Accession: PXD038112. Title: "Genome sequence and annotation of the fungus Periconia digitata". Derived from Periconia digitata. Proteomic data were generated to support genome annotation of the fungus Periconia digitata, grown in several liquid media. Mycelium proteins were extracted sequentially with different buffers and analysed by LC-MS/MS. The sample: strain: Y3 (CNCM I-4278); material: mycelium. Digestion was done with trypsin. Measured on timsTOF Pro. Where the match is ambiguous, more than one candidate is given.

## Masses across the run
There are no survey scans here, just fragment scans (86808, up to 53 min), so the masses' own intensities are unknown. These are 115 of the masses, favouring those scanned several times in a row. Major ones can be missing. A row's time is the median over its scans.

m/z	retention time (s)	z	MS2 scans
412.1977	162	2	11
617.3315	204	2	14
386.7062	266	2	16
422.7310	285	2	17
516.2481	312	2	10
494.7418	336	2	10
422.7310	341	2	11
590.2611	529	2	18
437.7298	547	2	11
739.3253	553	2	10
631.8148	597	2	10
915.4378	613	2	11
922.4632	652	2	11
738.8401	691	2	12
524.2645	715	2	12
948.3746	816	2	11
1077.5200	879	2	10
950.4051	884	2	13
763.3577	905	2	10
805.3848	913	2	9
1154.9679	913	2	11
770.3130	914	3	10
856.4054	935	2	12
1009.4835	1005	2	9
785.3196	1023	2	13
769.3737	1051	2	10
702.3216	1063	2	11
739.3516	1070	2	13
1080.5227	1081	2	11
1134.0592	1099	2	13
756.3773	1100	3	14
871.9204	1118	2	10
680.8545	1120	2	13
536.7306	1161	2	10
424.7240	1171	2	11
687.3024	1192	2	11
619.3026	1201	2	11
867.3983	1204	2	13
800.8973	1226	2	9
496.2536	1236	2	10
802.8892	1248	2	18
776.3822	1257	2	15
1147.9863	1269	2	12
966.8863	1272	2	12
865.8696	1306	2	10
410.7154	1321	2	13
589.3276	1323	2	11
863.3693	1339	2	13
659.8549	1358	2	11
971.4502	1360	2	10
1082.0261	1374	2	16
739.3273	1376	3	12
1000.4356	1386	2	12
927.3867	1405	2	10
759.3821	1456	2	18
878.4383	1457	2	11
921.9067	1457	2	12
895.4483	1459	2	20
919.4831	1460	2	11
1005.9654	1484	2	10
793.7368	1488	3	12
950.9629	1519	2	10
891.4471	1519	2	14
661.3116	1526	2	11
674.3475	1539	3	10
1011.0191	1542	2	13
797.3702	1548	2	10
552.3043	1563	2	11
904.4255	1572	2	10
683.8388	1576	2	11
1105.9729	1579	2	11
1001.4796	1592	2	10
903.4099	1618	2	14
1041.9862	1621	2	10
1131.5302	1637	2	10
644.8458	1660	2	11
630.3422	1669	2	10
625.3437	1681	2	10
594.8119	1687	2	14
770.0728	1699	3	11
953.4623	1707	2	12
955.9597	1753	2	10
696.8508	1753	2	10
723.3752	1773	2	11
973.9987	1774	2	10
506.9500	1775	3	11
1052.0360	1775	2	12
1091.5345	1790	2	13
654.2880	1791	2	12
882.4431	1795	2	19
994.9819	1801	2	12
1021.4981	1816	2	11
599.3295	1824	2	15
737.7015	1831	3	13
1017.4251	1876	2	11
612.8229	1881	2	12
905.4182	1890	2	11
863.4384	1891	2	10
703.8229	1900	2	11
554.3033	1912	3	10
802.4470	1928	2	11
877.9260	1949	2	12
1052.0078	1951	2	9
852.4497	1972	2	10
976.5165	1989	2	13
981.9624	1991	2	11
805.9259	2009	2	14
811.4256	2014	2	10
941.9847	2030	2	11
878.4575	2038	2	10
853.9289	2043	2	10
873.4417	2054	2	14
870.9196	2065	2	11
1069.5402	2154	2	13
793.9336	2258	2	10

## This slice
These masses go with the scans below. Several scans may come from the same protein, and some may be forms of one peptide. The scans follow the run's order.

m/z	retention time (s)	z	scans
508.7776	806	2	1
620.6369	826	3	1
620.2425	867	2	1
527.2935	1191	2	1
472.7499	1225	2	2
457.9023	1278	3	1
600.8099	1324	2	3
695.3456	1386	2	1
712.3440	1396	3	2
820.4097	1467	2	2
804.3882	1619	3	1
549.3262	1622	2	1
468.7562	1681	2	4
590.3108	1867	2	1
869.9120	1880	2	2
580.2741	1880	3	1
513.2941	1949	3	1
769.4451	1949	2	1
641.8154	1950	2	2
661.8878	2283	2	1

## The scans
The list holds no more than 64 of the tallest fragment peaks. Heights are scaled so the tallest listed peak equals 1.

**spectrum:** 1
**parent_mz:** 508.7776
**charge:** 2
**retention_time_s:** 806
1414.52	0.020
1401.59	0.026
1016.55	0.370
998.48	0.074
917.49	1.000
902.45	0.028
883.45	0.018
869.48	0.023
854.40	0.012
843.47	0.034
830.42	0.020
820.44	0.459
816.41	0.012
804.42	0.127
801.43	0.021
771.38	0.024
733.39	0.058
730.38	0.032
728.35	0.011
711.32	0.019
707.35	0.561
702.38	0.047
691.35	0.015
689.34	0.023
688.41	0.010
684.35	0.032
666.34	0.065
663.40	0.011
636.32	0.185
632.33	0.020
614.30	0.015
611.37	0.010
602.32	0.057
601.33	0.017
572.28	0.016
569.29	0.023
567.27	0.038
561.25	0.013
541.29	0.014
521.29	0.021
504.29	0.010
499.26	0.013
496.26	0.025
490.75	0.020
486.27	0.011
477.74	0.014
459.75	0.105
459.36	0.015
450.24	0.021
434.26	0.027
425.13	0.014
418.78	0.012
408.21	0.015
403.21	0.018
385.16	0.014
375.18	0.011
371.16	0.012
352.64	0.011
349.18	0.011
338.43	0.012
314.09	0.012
Best hit: VPLADSTVSK
Assignment confidence: 99%
Source protein: Alcohol dehydrogenase (PDIGIT_LOCUS6227, A0A9W4UBX2)
Peak annotations: 375.18 is int. STVS; 434.26 is y4; 450.24 is y9-H2O++; 521.29 is y5; 636.32 is y6; 666.34 is b7-H2O; 684.35 is b7; 689.34 is y7-H2O; 707.35 is y7; 820.44 is y8; 917.49 is y9

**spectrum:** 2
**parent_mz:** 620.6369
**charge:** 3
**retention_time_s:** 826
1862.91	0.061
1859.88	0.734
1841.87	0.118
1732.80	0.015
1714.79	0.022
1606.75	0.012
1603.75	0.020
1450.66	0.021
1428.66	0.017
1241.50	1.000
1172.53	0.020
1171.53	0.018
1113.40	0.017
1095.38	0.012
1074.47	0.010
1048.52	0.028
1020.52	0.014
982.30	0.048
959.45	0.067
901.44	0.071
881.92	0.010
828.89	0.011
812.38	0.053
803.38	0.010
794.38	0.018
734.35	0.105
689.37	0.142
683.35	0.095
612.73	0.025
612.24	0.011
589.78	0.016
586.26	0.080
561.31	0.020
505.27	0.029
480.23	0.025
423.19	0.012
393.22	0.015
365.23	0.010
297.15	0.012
Best hit: VGVHPAQPDFEGGHEVGK
Assignment confidence: 99%
Source protein: Carbamoyl phosphate synthase arginine-specific small chain (PDIGIT_LOCUS10055, A0A9W4XM21)
Peak annotations: 297.15 is int. PAQ; 365.23 is a4; 393.22 is b4; 480.23 is y9++; 561.31 is b6; 586.26 is y11++; 683.35 is y7; 689.37 is b7; 734.35 is y14++; 794.38 is y8-H2O; 812.38 is y8; 828.89 is b16++; 901.44 is b9; 959.45 is y9; 1020.52 is a10; 1048.52 is b10; 1074.47 is y10; 1171.53 is y11; 1428.66 is b14; 1450.66 is y14-NH3; 1859.88 is precursor

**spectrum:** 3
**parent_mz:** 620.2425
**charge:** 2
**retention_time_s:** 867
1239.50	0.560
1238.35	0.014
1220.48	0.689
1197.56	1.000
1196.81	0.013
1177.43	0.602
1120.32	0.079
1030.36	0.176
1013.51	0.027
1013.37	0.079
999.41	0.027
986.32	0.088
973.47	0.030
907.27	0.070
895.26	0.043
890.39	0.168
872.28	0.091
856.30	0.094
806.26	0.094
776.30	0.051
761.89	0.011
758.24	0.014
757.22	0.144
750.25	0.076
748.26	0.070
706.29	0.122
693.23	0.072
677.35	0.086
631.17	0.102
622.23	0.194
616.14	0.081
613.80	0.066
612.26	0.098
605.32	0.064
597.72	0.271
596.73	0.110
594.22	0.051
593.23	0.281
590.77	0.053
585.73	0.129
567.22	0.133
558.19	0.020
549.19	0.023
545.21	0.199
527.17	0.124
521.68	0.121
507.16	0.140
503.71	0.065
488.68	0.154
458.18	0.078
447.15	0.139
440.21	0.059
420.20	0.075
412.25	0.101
Best hit: not identified

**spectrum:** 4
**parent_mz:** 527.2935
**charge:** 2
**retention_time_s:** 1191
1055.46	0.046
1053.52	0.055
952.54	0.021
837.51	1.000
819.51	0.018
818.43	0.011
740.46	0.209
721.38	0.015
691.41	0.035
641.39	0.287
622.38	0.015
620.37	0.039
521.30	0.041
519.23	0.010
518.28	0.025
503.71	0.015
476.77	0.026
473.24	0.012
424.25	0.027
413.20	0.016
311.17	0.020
Best hit: TDPVNPLVAK
Assignment confidence: 90%
Source protein: RNA recognition motif-containing protein (PDIGIT_LOCUS9958, A0A9W4UKT3)
Peak annotations: 311.17 is int. PVN; 413.20 is b4; 424.25 is int. VNPL; 476.77 is y9++; 518.28 is precursor-H2O++; 620.37 is int. PVNPLV; 641.39 is y6; 740.46 is y7; 818.43 is b8-H2O; 837.51 is y8; 952.54 is y9

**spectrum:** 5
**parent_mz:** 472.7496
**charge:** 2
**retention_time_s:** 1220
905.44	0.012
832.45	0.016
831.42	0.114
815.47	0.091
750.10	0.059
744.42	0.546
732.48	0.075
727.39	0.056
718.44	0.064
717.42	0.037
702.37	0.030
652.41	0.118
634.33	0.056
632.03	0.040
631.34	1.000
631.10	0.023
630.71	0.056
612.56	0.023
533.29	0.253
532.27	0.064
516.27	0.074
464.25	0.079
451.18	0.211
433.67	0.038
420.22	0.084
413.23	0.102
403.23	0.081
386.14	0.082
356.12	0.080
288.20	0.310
Best hit: EALVEDIR
Assignment confidence: 99%
Source protein: Riboflavin kinase (PDIGIT_LOCUS4990, A0A9W4XT78)
Peak annotations: 288.20 is y2; 403.23 is y3; 532.27 is y4; 631.34 is y5; 727.39 is y6-NH3; 744.42 is y6; 815.47 is y7

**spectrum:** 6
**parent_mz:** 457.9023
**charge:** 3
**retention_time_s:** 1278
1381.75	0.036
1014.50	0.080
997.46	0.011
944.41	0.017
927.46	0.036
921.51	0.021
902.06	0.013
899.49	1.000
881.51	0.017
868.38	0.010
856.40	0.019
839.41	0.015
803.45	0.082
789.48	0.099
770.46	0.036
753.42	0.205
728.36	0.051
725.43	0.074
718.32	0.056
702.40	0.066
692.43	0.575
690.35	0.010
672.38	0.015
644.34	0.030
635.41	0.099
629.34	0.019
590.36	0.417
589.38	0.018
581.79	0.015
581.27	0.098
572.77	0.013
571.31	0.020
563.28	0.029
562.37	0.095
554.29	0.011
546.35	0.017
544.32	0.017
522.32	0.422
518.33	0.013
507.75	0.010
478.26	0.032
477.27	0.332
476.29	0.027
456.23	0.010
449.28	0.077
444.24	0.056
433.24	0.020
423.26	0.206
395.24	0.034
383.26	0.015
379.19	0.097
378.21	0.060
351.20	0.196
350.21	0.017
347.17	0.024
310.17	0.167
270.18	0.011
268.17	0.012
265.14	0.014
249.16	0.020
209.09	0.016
Best hit: PIFSAQFHPEAK
Assignment confidence: 65%
Also possible: another sequence or form (confidence 35%)
Source protein: Carbamoyl phosphate synthase arginine-specific small chain (PDIGIT_LOCUS10055, A0A9W4XM21), if the peptide is right
Peak annotations: 444.24 is y4; 507.75 is y9++; 563.28 is y5-H2O; 572.77 is y10-NH3++; 581.27 is y10++; 644.34 is b6; 728.36 is y6; 839.41 is y7-NH3; 927.46 is y8; 997.46 is y9-NH3; 1014.50 is y9

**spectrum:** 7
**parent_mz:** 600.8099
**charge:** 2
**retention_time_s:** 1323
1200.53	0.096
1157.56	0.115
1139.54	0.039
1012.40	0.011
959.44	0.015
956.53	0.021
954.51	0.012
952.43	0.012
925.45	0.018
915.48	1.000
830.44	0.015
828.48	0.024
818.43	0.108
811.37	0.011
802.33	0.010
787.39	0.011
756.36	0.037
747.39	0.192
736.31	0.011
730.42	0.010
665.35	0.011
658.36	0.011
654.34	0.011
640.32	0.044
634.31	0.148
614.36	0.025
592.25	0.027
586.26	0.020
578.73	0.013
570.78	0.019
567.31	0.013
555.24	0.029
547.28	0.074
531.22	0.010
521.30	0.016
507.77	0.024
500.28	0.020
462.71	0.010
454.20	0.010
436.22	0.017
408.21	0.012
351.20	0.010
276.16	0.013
Best hit: EGVPAISGVDTR
Assignment confidence: 99%
Source protein: Carbamoyl phosphate synthase arginine-specific small chain (PDIGIT_LOCUS10055, A0A9W4XM21)
Peak annotations: 276.16 is y2; 507.77 is y10++; 547.28 is y5; 567.31 is b6; 634.31 is y6; 654.34 is b7; 747.39 is y7; 818.43 is y8; 915.48 is y9; 925.45 is b10

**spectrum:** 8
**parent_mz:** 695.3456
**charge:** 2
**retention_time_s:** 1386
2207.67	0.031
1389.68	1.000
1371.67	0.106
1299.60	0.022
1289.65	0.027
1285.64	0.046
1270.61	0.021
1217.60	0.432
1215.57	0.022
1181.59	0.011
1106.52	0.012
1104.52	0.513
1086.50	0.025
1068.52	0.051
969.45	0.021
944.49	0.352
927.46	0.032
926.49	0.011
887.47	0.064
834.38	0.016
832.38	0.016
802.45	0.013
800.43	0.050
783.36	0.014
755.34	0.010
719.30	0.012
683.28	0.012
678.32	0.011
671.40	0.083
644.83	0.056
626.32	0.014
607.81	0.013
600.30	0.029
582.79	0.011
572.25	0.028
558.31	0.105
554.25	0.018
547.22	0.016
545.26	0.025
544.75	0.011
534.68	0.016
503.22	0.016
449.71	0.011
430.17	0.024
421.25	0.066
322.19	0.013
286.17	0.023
Best hit: TALC(cam)GSELHVFR
Assignment confidence: 99%
Source protein: Alcohol dehydrogenase (PDIGIT_LOCUS6227, A0A9W4UBX2)
Peak annotations: 322.19 is y2; 421.25 is y3; 558.31 is y4; 572.25 is b6-H2O; 600.30 is y10-H2O++; 644.83 is y11++; 671.40 is y5; 719.30 is b7; 800.43 is y6; 832.38 is b8; 887.47 is y7; 926.49 is y8-H2O; 927.46 is y8-NH3; 944.49 is y8; 969.45 is b9; 1068.52 is b10; 1086.50 is y9-H2O; 1104.52 is y9; 1215.57 is b11; 1217.60 is y10; 1389.68 is precursor

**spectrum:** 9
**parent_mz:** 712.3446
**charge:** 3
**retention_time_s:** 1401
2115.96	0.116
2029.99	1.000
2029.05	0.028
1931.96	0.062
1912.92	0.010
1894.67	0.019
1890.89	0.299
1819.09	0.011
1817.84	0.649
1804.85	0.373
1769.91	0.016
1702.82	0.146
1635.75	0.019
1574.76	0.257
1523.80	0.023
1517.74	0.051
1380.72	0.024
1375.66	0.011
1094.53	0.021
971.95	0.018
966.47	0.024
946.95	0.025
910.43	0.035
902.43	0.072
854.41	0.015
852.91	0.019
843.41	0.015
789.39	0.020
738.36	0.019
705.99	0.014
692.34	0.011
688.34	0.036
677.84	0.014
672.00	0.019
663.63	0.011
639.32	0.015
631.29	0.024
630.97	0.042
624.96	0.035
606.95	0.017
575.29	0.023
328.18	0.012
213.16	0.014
Best hit: unidentified

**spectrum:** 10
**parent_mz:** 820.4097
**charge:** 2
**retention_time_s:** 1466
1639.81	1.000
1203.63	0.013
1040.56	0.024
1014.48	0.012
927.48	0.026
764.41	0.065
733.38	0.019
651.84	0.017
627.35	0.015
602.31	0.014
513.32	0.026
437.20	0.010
Best hit: SSYVYLYHNPIQR
Assignment confidence: 99%
Source protein: RNA recognition motif-containing protein (PDIGIT_LOCUS9958, A0A9W4UKT3)
Peak annotations: 437.20 is b4; 513.32 is y4; 602.31 is y9++; 627.35 is y5; 651.84 is y10++; 733.38 is y11++; 764.41 is y6; 927.48 is y7; 1040.56 is y8; 1203.63 is y9; 1639.81 is precursor

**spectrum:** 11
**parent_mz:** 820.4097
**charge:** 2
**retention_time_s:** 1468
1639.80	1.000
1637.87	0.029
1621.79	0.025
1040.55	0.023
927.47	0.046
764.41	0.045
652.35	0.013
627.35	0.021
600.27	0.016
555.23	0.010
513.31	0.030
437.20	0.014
Same precursor as scan 10 and at about the same time. Recurring here: that scan's b4, y4, y5, y6, y7 and y8.
Best hit: SSYVYLYHNPIQR
Assignment confidence: 99%
Source protein: RNA recognition motif-containing protein (PDIGIT_LOCUS9958, A0A9W4UKT3)
Peak annotations: 437.20 is b4; 513.31 is y4; 600.27 is b5; 627.35 is y5; 764.41 is y6; 927.47 is y7; 1040.55 is y8; 1639.80 is precursor

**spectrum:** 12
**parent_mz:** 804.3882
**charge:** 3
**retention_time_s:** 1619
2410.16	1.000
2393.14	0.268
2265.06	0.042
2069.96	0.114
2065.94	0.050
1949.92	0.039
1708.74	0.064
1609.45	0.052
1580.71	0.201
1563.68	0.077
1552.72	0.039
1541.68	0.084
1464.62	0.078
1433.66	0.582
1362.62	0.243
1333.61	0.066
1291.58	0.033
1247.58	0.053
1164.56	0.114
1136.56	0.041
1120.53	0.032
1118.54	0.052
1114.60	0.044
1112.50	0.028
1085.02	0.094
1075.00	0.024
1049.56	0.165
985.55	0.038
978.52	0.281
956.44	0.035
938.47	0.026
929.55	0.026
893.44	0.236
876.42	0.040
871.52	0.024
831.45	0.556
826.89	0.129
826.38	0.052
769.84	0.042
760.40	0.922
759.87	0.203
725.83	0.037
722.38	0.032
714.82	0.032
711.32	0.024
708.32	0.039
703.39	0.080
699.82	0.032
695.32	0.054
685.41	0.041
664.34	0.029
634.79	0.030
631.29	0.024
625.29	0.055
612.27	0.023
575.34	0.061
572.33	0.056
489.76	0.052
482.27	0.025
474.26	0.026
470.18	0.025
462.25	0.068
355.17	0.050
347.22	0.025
Best hit: IEVANHAGTPEQDAFAGQLDTVK
Assignment confidence: 99%
Source protein: RNA recognition motif-containing protein (PDIGIT_LOCUS9958, A0A9W4UKT3)
Peak annotations: 347.22 is y3; 462.25 is y4; 470.18 is int. PEQD; 489.76 is y9++; 575.34 is y5; 664.34 is b6; 703.39 is y6; 708.32 is b14-H2O++; 759.87 is y14++; 826.38 is b16++; 831.45 is y8; 876.42 is b9-NH3; 893.44 is b9; 978.52 is y9; 1049.56 is y10; 1075.00 is b21-NH3++; 1085.02 is y21++; 1247.58 is b12; 1362.62 is b13; 1433.66 is b14; 1552.72 is a15; 1563.68 is b15-NH3; 1580.71 is b15; 1949.92 is b19; 2069.96 is y20; 2265.06 is b22

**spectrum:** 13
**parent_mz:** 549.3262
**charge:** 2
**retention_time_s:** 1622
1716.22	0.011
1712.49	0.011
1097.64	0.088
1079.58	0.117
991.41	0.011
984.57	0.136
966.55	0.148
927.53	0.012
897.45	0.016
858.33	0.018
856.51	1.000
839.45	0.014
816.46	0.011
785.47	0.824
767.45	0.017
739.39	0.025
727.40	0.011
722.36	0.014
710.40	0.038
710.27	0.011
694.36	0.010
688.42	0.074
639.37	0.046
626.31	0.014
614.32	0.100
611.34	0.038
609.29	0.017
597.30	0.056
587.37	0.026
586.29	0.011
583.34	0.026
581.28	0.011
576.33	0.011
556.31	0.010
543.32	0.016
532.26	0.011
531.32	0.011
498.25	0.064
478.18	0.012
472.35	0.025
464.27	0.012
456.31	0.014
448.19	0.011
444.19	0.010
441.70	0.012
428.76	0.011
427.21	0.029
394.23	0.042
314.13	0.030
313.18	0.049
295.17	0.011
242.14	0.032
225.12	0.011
Best hit: IQAPTDIIVK
Assignment confidence: 99%
Source protein: Alcohol dehydrogenase (PDIGIT_LOCUS6227, A0A9W4UBX2)
Peak annotations: 225.12 is b2-NH3; 242.14 is b2; 295.17 is b3-H2O; 313.18 is b3; 314.13 is int. PTD; 428.76 is y8++; 472.35 is y4; 587.37 is y5; 609.29 is b6-NH3; 626.31 is b6; 639.37 is int. PTDIIV; 688.42 is y6; 722.36 is b7-NH3; 739.39 is b7; 767.45 is y7-H2O; 785.47 is y7; 856.51 is y8; 966.55 is y9-H2O; 984.57 is y9; 1097.64 is precursor

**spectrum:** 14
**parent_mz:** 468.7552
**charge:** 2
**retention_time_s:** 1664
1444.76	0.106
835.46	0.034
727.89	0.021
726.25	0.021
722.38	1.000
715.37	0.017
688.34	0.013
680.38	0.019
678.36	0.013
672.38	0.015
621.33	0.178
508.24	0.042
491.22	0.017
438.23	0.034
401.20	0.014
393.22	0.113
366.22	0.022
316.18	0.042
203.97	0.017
Best hit: TITIDAFR
Assignment confidence: 99%
Source protein: RNA recognition motif-containing protein (PDIGIT_LOCUS9958, A0A9W4UKT3)
Peak annotations: 316.18 is b3; 393.22 is y3; 401.20 is int. TIDA; 491.22 is y4-NH3; 508.24 is y4; 621.33 is y5; 722.38 is y6; 835.46 is y7

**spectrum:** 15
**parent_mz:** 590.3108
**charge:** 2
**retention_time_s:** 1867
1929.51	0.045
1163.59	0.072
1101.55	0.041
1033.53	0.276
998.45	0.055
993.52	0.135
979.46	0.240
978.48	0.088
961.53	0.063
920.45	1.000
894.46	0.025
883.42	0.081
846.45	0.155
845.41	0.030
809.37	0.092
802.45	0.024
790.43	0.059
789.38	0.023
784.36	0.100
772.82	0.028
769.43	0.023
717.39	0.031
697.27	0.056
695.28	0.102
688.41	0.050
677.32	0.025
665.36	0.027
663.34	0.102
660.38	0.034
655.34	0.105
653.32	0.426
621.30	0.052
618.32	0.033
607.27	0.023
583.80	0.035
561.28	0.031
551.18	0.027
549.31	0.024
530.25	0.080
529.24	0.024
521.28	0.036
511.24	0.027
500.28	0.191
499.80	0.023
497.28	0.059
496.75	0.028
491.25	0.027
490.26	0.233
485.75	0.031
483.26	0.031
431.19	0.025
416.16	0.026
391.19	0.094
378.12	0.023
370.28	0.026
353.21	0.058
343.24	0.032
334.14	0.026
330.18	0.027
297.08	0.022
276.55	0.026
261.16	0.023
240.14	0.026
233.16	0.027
Best hit: SVFGESLEALK
Assignment confidence: 75%
Also possible: another sequence or form (confidence 25%)
Source protein: Alcohol dehydrogenase (PDIGIT_LOCUS6227, A0A9W4UBX2), if the peptide is right
Peak annotations: 334.14 is int. FGE; 391.19 is b4; 607.27 is b6; 660.38 is y6; 846.45 is y8; 920.45 is b9; 993.52 is y9; 1033.53 is b10

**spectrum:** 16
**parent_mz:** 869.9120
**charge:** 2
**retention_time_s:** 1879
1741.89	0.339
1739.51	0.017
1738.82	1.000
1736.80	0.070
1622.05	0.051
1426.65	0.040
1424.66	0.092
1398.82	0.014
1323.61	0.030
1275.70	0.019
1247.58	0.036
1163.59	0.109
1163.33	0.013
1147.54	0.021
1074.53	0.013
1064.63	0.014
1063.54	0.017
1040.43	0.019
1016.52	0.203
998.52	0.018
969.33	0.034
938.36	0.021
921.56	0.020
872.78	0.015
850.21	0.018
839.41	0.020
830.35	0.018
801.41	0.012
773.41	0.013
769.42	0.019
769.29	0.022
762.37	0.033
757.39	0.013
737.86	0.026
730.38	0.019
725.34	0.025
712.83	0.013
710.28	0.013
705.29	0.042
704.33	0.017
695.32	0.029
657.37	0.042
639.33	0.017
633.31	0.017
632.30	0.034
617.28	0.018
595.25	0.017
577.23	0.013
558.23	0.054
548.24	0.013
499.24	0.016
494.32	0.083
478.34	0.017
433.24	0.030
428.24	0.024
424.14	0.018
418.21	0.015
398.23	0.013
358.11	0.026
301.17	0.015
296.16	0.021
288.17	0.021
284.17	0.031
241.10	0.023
Best hit: GASVTC(cam)FPFDYPIHK
Assignment confidence: 99%
Source protein: Carbamoyl phosphate synthase arginine-specific small chain (PDIGIT_LOCUS10055, A0A9W4XM21)
Peak annotations: 284.17 is y2; 558.23 is b6-H2O; 657.37 is y5; 705.29 is b7-H2O; 762.37 is y12++; 1016.52 is y8; 1163.59 is y9; 1323.61 is y10; 1424.66 is y11; 1738.82 is precursor

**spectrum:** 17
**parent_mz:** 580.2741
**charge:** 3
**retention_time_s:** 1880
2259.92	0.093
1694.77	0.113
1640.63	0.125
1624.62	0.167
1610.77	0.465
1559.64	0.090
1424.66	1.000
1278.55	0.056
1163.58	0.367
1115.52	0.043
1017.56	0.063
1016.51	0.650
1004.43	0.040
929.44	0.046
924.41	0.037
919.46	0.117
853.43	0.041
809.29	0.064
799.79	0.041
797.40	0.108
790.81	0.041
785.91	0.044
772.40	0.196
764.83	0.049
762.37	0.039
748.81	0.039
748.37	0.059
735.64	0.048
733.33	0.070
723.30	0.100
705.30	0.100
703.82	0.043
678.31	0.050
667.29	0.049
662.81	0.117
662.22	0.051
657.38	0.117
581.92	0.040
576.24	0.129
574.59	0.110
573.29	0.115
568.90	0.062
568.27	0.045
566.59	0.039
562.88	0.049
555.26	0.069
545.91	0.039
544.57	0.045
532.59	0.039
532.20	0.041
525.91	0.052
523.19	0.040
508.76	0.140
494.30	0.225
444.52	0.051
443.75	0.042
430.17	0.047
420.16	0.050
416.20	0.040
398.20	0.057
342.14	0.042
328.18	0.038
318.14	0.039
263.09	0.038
Same neutral mass as scan 16, at another charge and at about the same time. Recurring here: scan 16's y5, y8, y9, y11 and y12++.
Best hit: GASVTC(cam)FPFDYPIHK
Assignment confidence: 99%
Source protein: Carbamoyl phosphate synthase arginine-specific small chain (PDIGIT_LOCUS10055, A0A9W4XM21)
Peak annotations: 398.20 is b5-H2O; 416.20 is b5; 494.30 is y4; 508.76 is y8++; 573.29 is y9-H2O++; 574.59 is precursor-NH3+++; 576.24 is b6; 657.38 is y5; 703.82 is y11-H2O++; 705.30 is b7-H2O; 723.30 is b7; 762.37 is y12++; 772.40 is y6; 919.46 is y7; 1016.51 is y8; 1163.58 is y9; 1424.66 is y11; 1610.77 is y13

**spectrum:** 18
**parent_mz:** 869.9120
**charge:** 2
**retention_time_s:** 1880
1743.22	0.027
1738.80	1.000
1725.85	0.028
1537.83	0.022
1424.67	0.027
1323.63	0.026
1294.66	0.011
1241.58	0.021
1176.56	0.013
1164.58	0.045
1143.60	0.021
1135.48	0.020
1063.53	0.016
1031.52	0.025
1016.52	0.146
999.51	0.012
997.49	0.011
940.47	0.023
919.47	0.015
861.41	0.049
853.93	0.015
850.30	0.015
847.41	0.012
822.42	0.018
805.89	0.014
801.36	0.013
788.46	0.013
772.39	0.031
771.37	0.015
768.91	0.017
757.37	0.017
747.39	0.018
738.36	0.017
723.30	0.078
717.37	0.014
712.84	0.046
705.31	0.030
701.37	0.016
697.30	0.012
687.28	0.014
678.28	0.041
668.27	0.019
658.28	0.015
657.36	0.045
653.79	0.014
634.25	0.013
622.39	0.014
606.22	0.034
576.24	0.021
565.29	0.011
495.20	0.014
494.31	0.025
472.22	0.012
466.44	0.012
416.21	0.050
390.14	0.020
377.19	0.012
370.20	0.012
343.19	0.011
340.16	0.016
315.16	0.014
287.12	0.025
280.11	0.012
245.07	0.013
Same precursor as scan 16 and at about the same time. The peaks in common include that scan's y5, y8, y10 and y11.
Best hit: GASVTC(cam)FPFDYPIHK
Assignment confidence: 99%
Source protein: Carbamoyl phosphate synthase arginine-specific small chain (PDIGIT_LOCUS10055, A0A9W4XM21)
Peak annotations: 315.16 is b4; 416.21 is b5; 494.31 is y4; 576.24 is b6; 653.79 is y10-NH3++; 657.36 is y5; 705.31 is b7-H2O; 712.84 is y11++; 723.30 is b7; 772.39 is y6; 805.89 is y13++; 861.41 is precursor-NH3++; 919.47 is y7; 999.51 is y8-NH3; 1016.52 is y8; 1323.63 is y10; 1424.67 is y11

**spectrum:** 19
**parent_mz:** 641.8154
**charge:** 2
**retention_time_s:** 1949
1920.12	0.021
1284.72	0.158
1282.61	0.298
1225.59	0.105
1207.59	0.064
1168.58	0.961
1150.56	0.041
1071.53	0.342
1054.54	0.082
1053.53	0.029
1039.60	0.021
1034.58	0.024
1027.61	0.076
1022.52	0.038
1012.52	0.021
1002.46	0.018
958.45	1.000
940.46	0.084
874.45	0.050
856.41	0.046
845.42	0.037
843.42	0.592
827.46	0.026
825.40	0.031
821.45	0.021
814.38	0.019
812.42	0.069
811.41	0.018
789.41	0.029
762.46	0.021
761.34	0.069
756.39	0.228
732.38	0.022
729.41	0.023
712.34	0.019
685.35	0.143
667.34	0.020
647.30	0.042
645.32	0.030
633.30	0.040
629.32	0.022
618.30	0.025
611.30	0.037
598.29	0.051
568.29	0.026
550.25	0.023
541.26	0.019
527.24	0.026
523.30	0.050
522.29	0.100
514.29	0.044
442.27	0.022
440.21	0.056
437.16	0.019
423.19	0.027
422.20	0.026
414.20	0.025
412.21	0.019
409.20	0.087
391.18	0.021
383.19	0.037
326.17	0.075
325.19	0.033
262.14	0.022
Best hit: GGPLDSAYLFDK
Assignment confidence: 99%
Source protein: Carbamoyl phosphate synthase arginine-specific small chain (PDIGIT_LOCUS10055, A0A9W4XM21)
Peak annotations: 262.14 is y2; 325.19 is b4; 383.19 is int. GPLD; 409.20 is y3; 412.21 is a5; 422.20 is b5-H2O; 437.16 is int. DSAY; 440.21 is b5; 522.29 is y4; 527.24 is b6; 598.29 is b7; 633.30 is precursor-NH3++; 647.30 is int. PLDSAY; 667.34 is y5-H2O; 685.35 is y5; 756.39 is y6; 761.34 is b8; 825.40 is y7-H2O; 843.42 is y7; 856.41 is b9-H2O; 958.45 is y8; 1053.53 is y9-H2O; 1071.53 is y9; 1150.56 is y10-H2O; 1168.58 is y10; 1207.59 is y11-H2O; 1225.59 is y11

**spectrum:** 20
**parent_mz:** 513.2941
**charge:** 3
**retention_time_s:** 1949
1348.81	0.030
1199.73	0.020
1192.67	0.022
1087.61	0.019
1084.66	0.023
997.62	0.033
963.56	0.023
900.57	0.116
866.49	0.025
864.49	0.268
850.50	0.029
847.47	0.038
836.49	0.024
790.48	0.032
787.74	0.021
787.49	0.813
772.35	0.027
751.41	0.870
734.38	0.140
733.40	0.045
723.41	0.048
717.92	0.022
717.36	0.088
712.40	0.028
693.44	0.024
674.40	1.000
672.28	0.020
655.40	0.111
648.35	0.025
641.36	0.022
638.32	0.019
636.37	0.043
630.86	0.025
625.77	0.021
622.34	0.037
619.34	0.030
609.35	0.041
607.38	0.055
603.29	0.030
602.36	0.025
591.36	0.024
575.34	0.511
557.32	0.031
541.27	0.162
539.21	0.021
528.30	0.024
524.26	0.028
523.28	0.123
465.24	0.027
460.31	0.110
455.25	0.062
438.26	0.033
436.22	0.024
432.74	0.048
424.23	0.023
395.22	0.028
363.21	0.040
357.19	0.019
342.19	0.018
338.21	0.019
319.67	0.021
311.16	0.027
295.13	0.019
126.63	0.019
Best hit: NNKPSPLLVDLLSK
Assignment confidence: 99%
Source protein: Carbamoyl phosphate synthase arginine-specific small chain (PDIGIT_LOCUS10055, A0A9W4XM21)
Peak annotations: 319.67 is b6++; 357.19 is b3; 424.23 is b8-NH3++; 432.74 is b8++; 436.22 is b4-H2O; 460.31 is y4; 541.27 is b5; 557.32 is y5-H2O; 575.34 is y5; 591.36 is y11++; 607.38 is int. PSPLLV; 638.32 is b6; 655.40 is y12++; 674.40 is y6; 723.41 is a7; 733.40 is b7-H2O; 734.38 is b7-NH3; 751.41 is b7; 787.49 is y7; 836.49 is a8; 847.47 is b8-NH3; 864.49 is b8; 900.57 is y8; 963.56 is b9; 997.62 is y9; 1084.66 is y10

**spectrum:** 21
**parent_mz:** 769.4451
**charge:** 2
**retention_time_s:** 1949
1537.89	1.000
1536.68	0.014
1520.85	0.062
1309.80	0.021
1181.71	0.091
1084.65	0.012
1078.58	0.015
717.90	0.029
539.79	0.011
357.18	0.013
Best hit: NNKPSPLLVDLLSK
Assignment confidence: 90%
Source protein: Carbamoyl phosphate synthase arginine-specific small chain (PDIGIT_LOCUS10055, A0A9W4XM21)
Peak annotations: 357.18 is b3; 539.79 is b10++; 1078.58 is b10; 1084.65 is y10; 1181.71 is y11; 1309.80 is y12; 1537.89 is precursor

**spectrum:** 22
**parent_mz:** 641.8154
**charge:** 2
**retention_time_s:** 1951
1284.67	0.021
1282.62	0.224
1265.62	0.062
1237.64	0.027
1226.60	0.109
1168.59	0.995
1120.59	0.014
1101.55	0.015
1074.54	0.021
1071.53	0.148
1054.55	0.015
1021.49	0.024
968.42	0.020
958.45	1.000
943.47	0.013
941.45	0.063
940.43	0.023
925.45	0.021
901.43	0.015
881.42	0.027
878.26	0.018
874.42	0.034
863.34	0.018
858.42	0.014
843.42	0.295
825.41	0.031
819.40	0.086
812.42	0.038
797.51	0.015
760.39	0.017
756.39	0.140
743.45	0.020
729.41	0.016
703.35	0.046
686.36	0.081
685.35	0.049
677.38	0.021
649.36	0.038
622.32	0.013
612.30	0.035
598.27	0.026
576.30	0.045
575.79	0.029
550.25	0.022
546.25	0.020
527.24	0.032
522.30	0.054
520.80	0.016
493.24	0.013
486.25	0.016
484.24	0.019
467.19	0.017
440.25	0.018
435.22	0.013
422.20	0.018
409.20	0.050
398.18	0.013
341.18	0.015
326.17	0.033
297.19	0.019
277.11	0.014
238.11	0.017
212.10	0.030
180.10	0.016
The same precursor as scan 19 and at about the same time. Recurring here: scan 19's y3, y4, y5, y6, y7, y8, y9 and y10.
Best hit: GGPLDSAYLFDK
Assignment confidence: 99%
Source protein: Carbamoyl phosphate synthase arginine-specific small chain (PDIGIT_LOCUS10055, A0A9W4XM21)
Peak annotations: 212.10 is b3; 326.17 is int. PLD; 409.20 is y3; 422.20 is b5-H2O; 435.22 is int. SAYL; 484.24 is int. PLDSA; 522.30 is y4; 527.24 is b6; 575.79 is y10-H2O++; 598.27 is b7; 685.35 is y5; 756.39 is y6; 825.41 is y7-H2O; 843.42 is y7; 874.42 is b9; 940.43 is y8-H2O; 958.45 is y8; 1021.49 is b10; 1071.53 is y9; 1168.59 is y10; 1282.62 is precursor

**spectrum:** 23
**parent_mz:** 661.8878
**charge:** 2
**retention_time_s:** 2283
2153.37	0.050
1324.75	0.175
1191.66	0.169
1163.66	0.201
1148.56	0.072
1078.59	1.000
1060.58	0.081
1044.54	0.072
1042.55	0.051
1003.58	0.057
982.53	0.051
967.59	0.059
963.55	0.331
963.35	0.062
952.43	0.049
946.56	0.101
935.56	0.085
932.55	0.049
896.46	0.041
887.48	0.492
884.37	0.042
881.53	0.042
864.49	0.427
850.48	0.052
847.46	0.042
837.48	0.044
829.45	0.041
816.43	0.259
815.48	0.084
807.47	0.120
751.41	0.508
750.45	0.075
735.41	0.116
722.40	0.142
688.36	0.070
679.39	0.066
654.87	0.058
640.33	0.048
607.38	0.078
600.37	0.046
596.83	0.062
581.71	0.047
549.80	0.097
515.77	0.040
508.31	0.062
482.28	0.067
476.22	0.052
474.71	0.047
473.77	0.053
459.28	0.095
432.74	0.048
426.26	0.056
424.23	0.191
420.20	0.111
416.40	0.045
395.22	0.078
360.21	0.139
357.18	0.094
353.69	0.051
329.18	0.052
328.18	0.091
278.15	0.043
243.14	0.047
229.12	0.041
Relative to scan 20, this peptide measures about 215.10 Da lighter. Recurring here: scan 20's b3, b7, b8, b8++ and b9.
Best hit: NNKPSPLLVDLL
Assignment confidence: 99%
Source protein: Carbamoyl phosphate synthase arginine-specific small chain (PDIGIT_LOCUS10055, A0A9W4XM21)
Peak annotations: 243.14 is int. NK; 357.18 is b3; 360.21 is y3; 424.23 is b8-NH3++; 432.74 is b8++; 459.28 is y4; 473.77 is b9-NH3++; 482.28 is b9++; 508.31 is int. PSPLL; 607.38 is int. PSPLLV; 751.41 is b7; 847.46 is b8-NH3; 864.49 is b8; 935.56 is a9; 963.55 is b9; 1060.58 is b10-H2O; 1078.59 is b10; 1163.66 is a11; 1191.66 is b11

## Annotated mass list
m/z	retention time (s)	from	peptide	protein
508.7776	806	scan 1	VPLADSTVSK	Alcohol dehydrogenase (A0A9W4UBX2)
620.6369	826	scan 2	VGVHPAQPDFEGGHEVGK	Carbamoyl phosphate synthase arginine-specific small chain (A0A9W4XM21)
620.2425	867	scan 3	no label	-
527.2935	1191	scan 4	TDPVNPLVAK	RNA recognition motif-containing protein (A0A9W4UKT3)
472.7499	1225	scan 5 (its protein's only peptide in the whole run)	EALVEDIR	Riboflavin kinase (A0A9W4XT78) (rests on one peptide)
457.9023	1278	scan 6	PIFSAQFHPEAK (uncertain)	Carbamoyl phosphate synthase arginine-specific small chain (A0A9W4XM21), if the peptide is right
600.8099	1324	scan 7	EGVPAISGVDTR	Carbamoyl phosphate synthase arginine-specific small chain (A0A9W4XM21)
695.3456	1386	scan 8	TALC(cam)GSELHVFR	Alcohol dehydrogenase (A0A9W4UBX2)
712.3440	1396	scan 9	no label	-
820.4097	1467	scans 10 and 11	SSYVYLYHNPIQR	RNA recognition motif-containing protein (A0A9W4UKT3)
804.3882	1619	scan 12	IEVANHAGTPEQDAFAGQLDTVK	RNA recognition motif-containing protein (A0A9W4UKT3)
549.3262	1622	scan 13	IQAPTDIIVK	Alcohol dehydrogenase (A0A9W4UBX2)
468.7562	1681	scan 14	TITIDAFR	RNA recognition motif-containing protein (A0A9W4UKT3)
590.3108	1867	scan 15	SVFGESLEALK (uncertain)	Alcohol dehydrogenase (A0A9W4UBX2), if the peptide is right
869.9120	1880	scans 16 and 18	GASVTC(cam)FPFDYPIHK	Carbamoyl phosphate synthase arginine-specific small chain (A0A9W4XM21)
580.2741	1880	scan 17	GASVTC(cam)FPFDYPIHK	Carbamoyl phosphate synthase arginine-specific small chain (A0A9W4XM21)
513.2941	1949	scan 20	NNKPSPLLVDLLSK	Carbamoyl phosphate synthase arginine-specific small chain (A0A9W4XM21)
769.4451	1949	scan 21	NNKPSPLLVDLLSK	Carbamoyl phosphate synthase arginine-specific small chain (A0A9W4XM21)
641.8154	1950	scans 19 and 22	GGPLDSAYLFDK	Carbamoyl phosphate synthase arginine-specific small chain (A0A9W4XM21)
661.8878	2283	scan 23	NNKPSPLLVDLL	Carbamoyl phosphate synthase arginine-specific small chain (A0A9W4XM21)

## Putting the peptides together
- Scans 1, 8 and 13: 3 peptides of Alcohol dehydrogenase (PDIGIT_LOCUS6227, A0A9W4UBX2). These scans cover residues 27-36, 40-51 and 130-139 of its 356 residues. Scan 15 may belong here too.
- Scans 2, 7, 16, 17, 18, 19, 20, 21, 22 and 23: 6 peptides of Carbamoyl phosphate synthase arginine-specific small chain (PDIGIT_LOCUS10055, A0A9W4XM21). These scans cover residues 165-176, 254-268, 399-410, 429-442 and 445-462 of its 484 residues. Scan 6 may belong here too.
- Scans 4, 10, 11, 12 and 14: 4 peptides of RNA recognition motif-containing protein (PDIGIT_LOCUS9958, A0A9W4UKT3). These scans cover residues 36-48, 52-74, 86-93 and 173-182 of its 485 residues.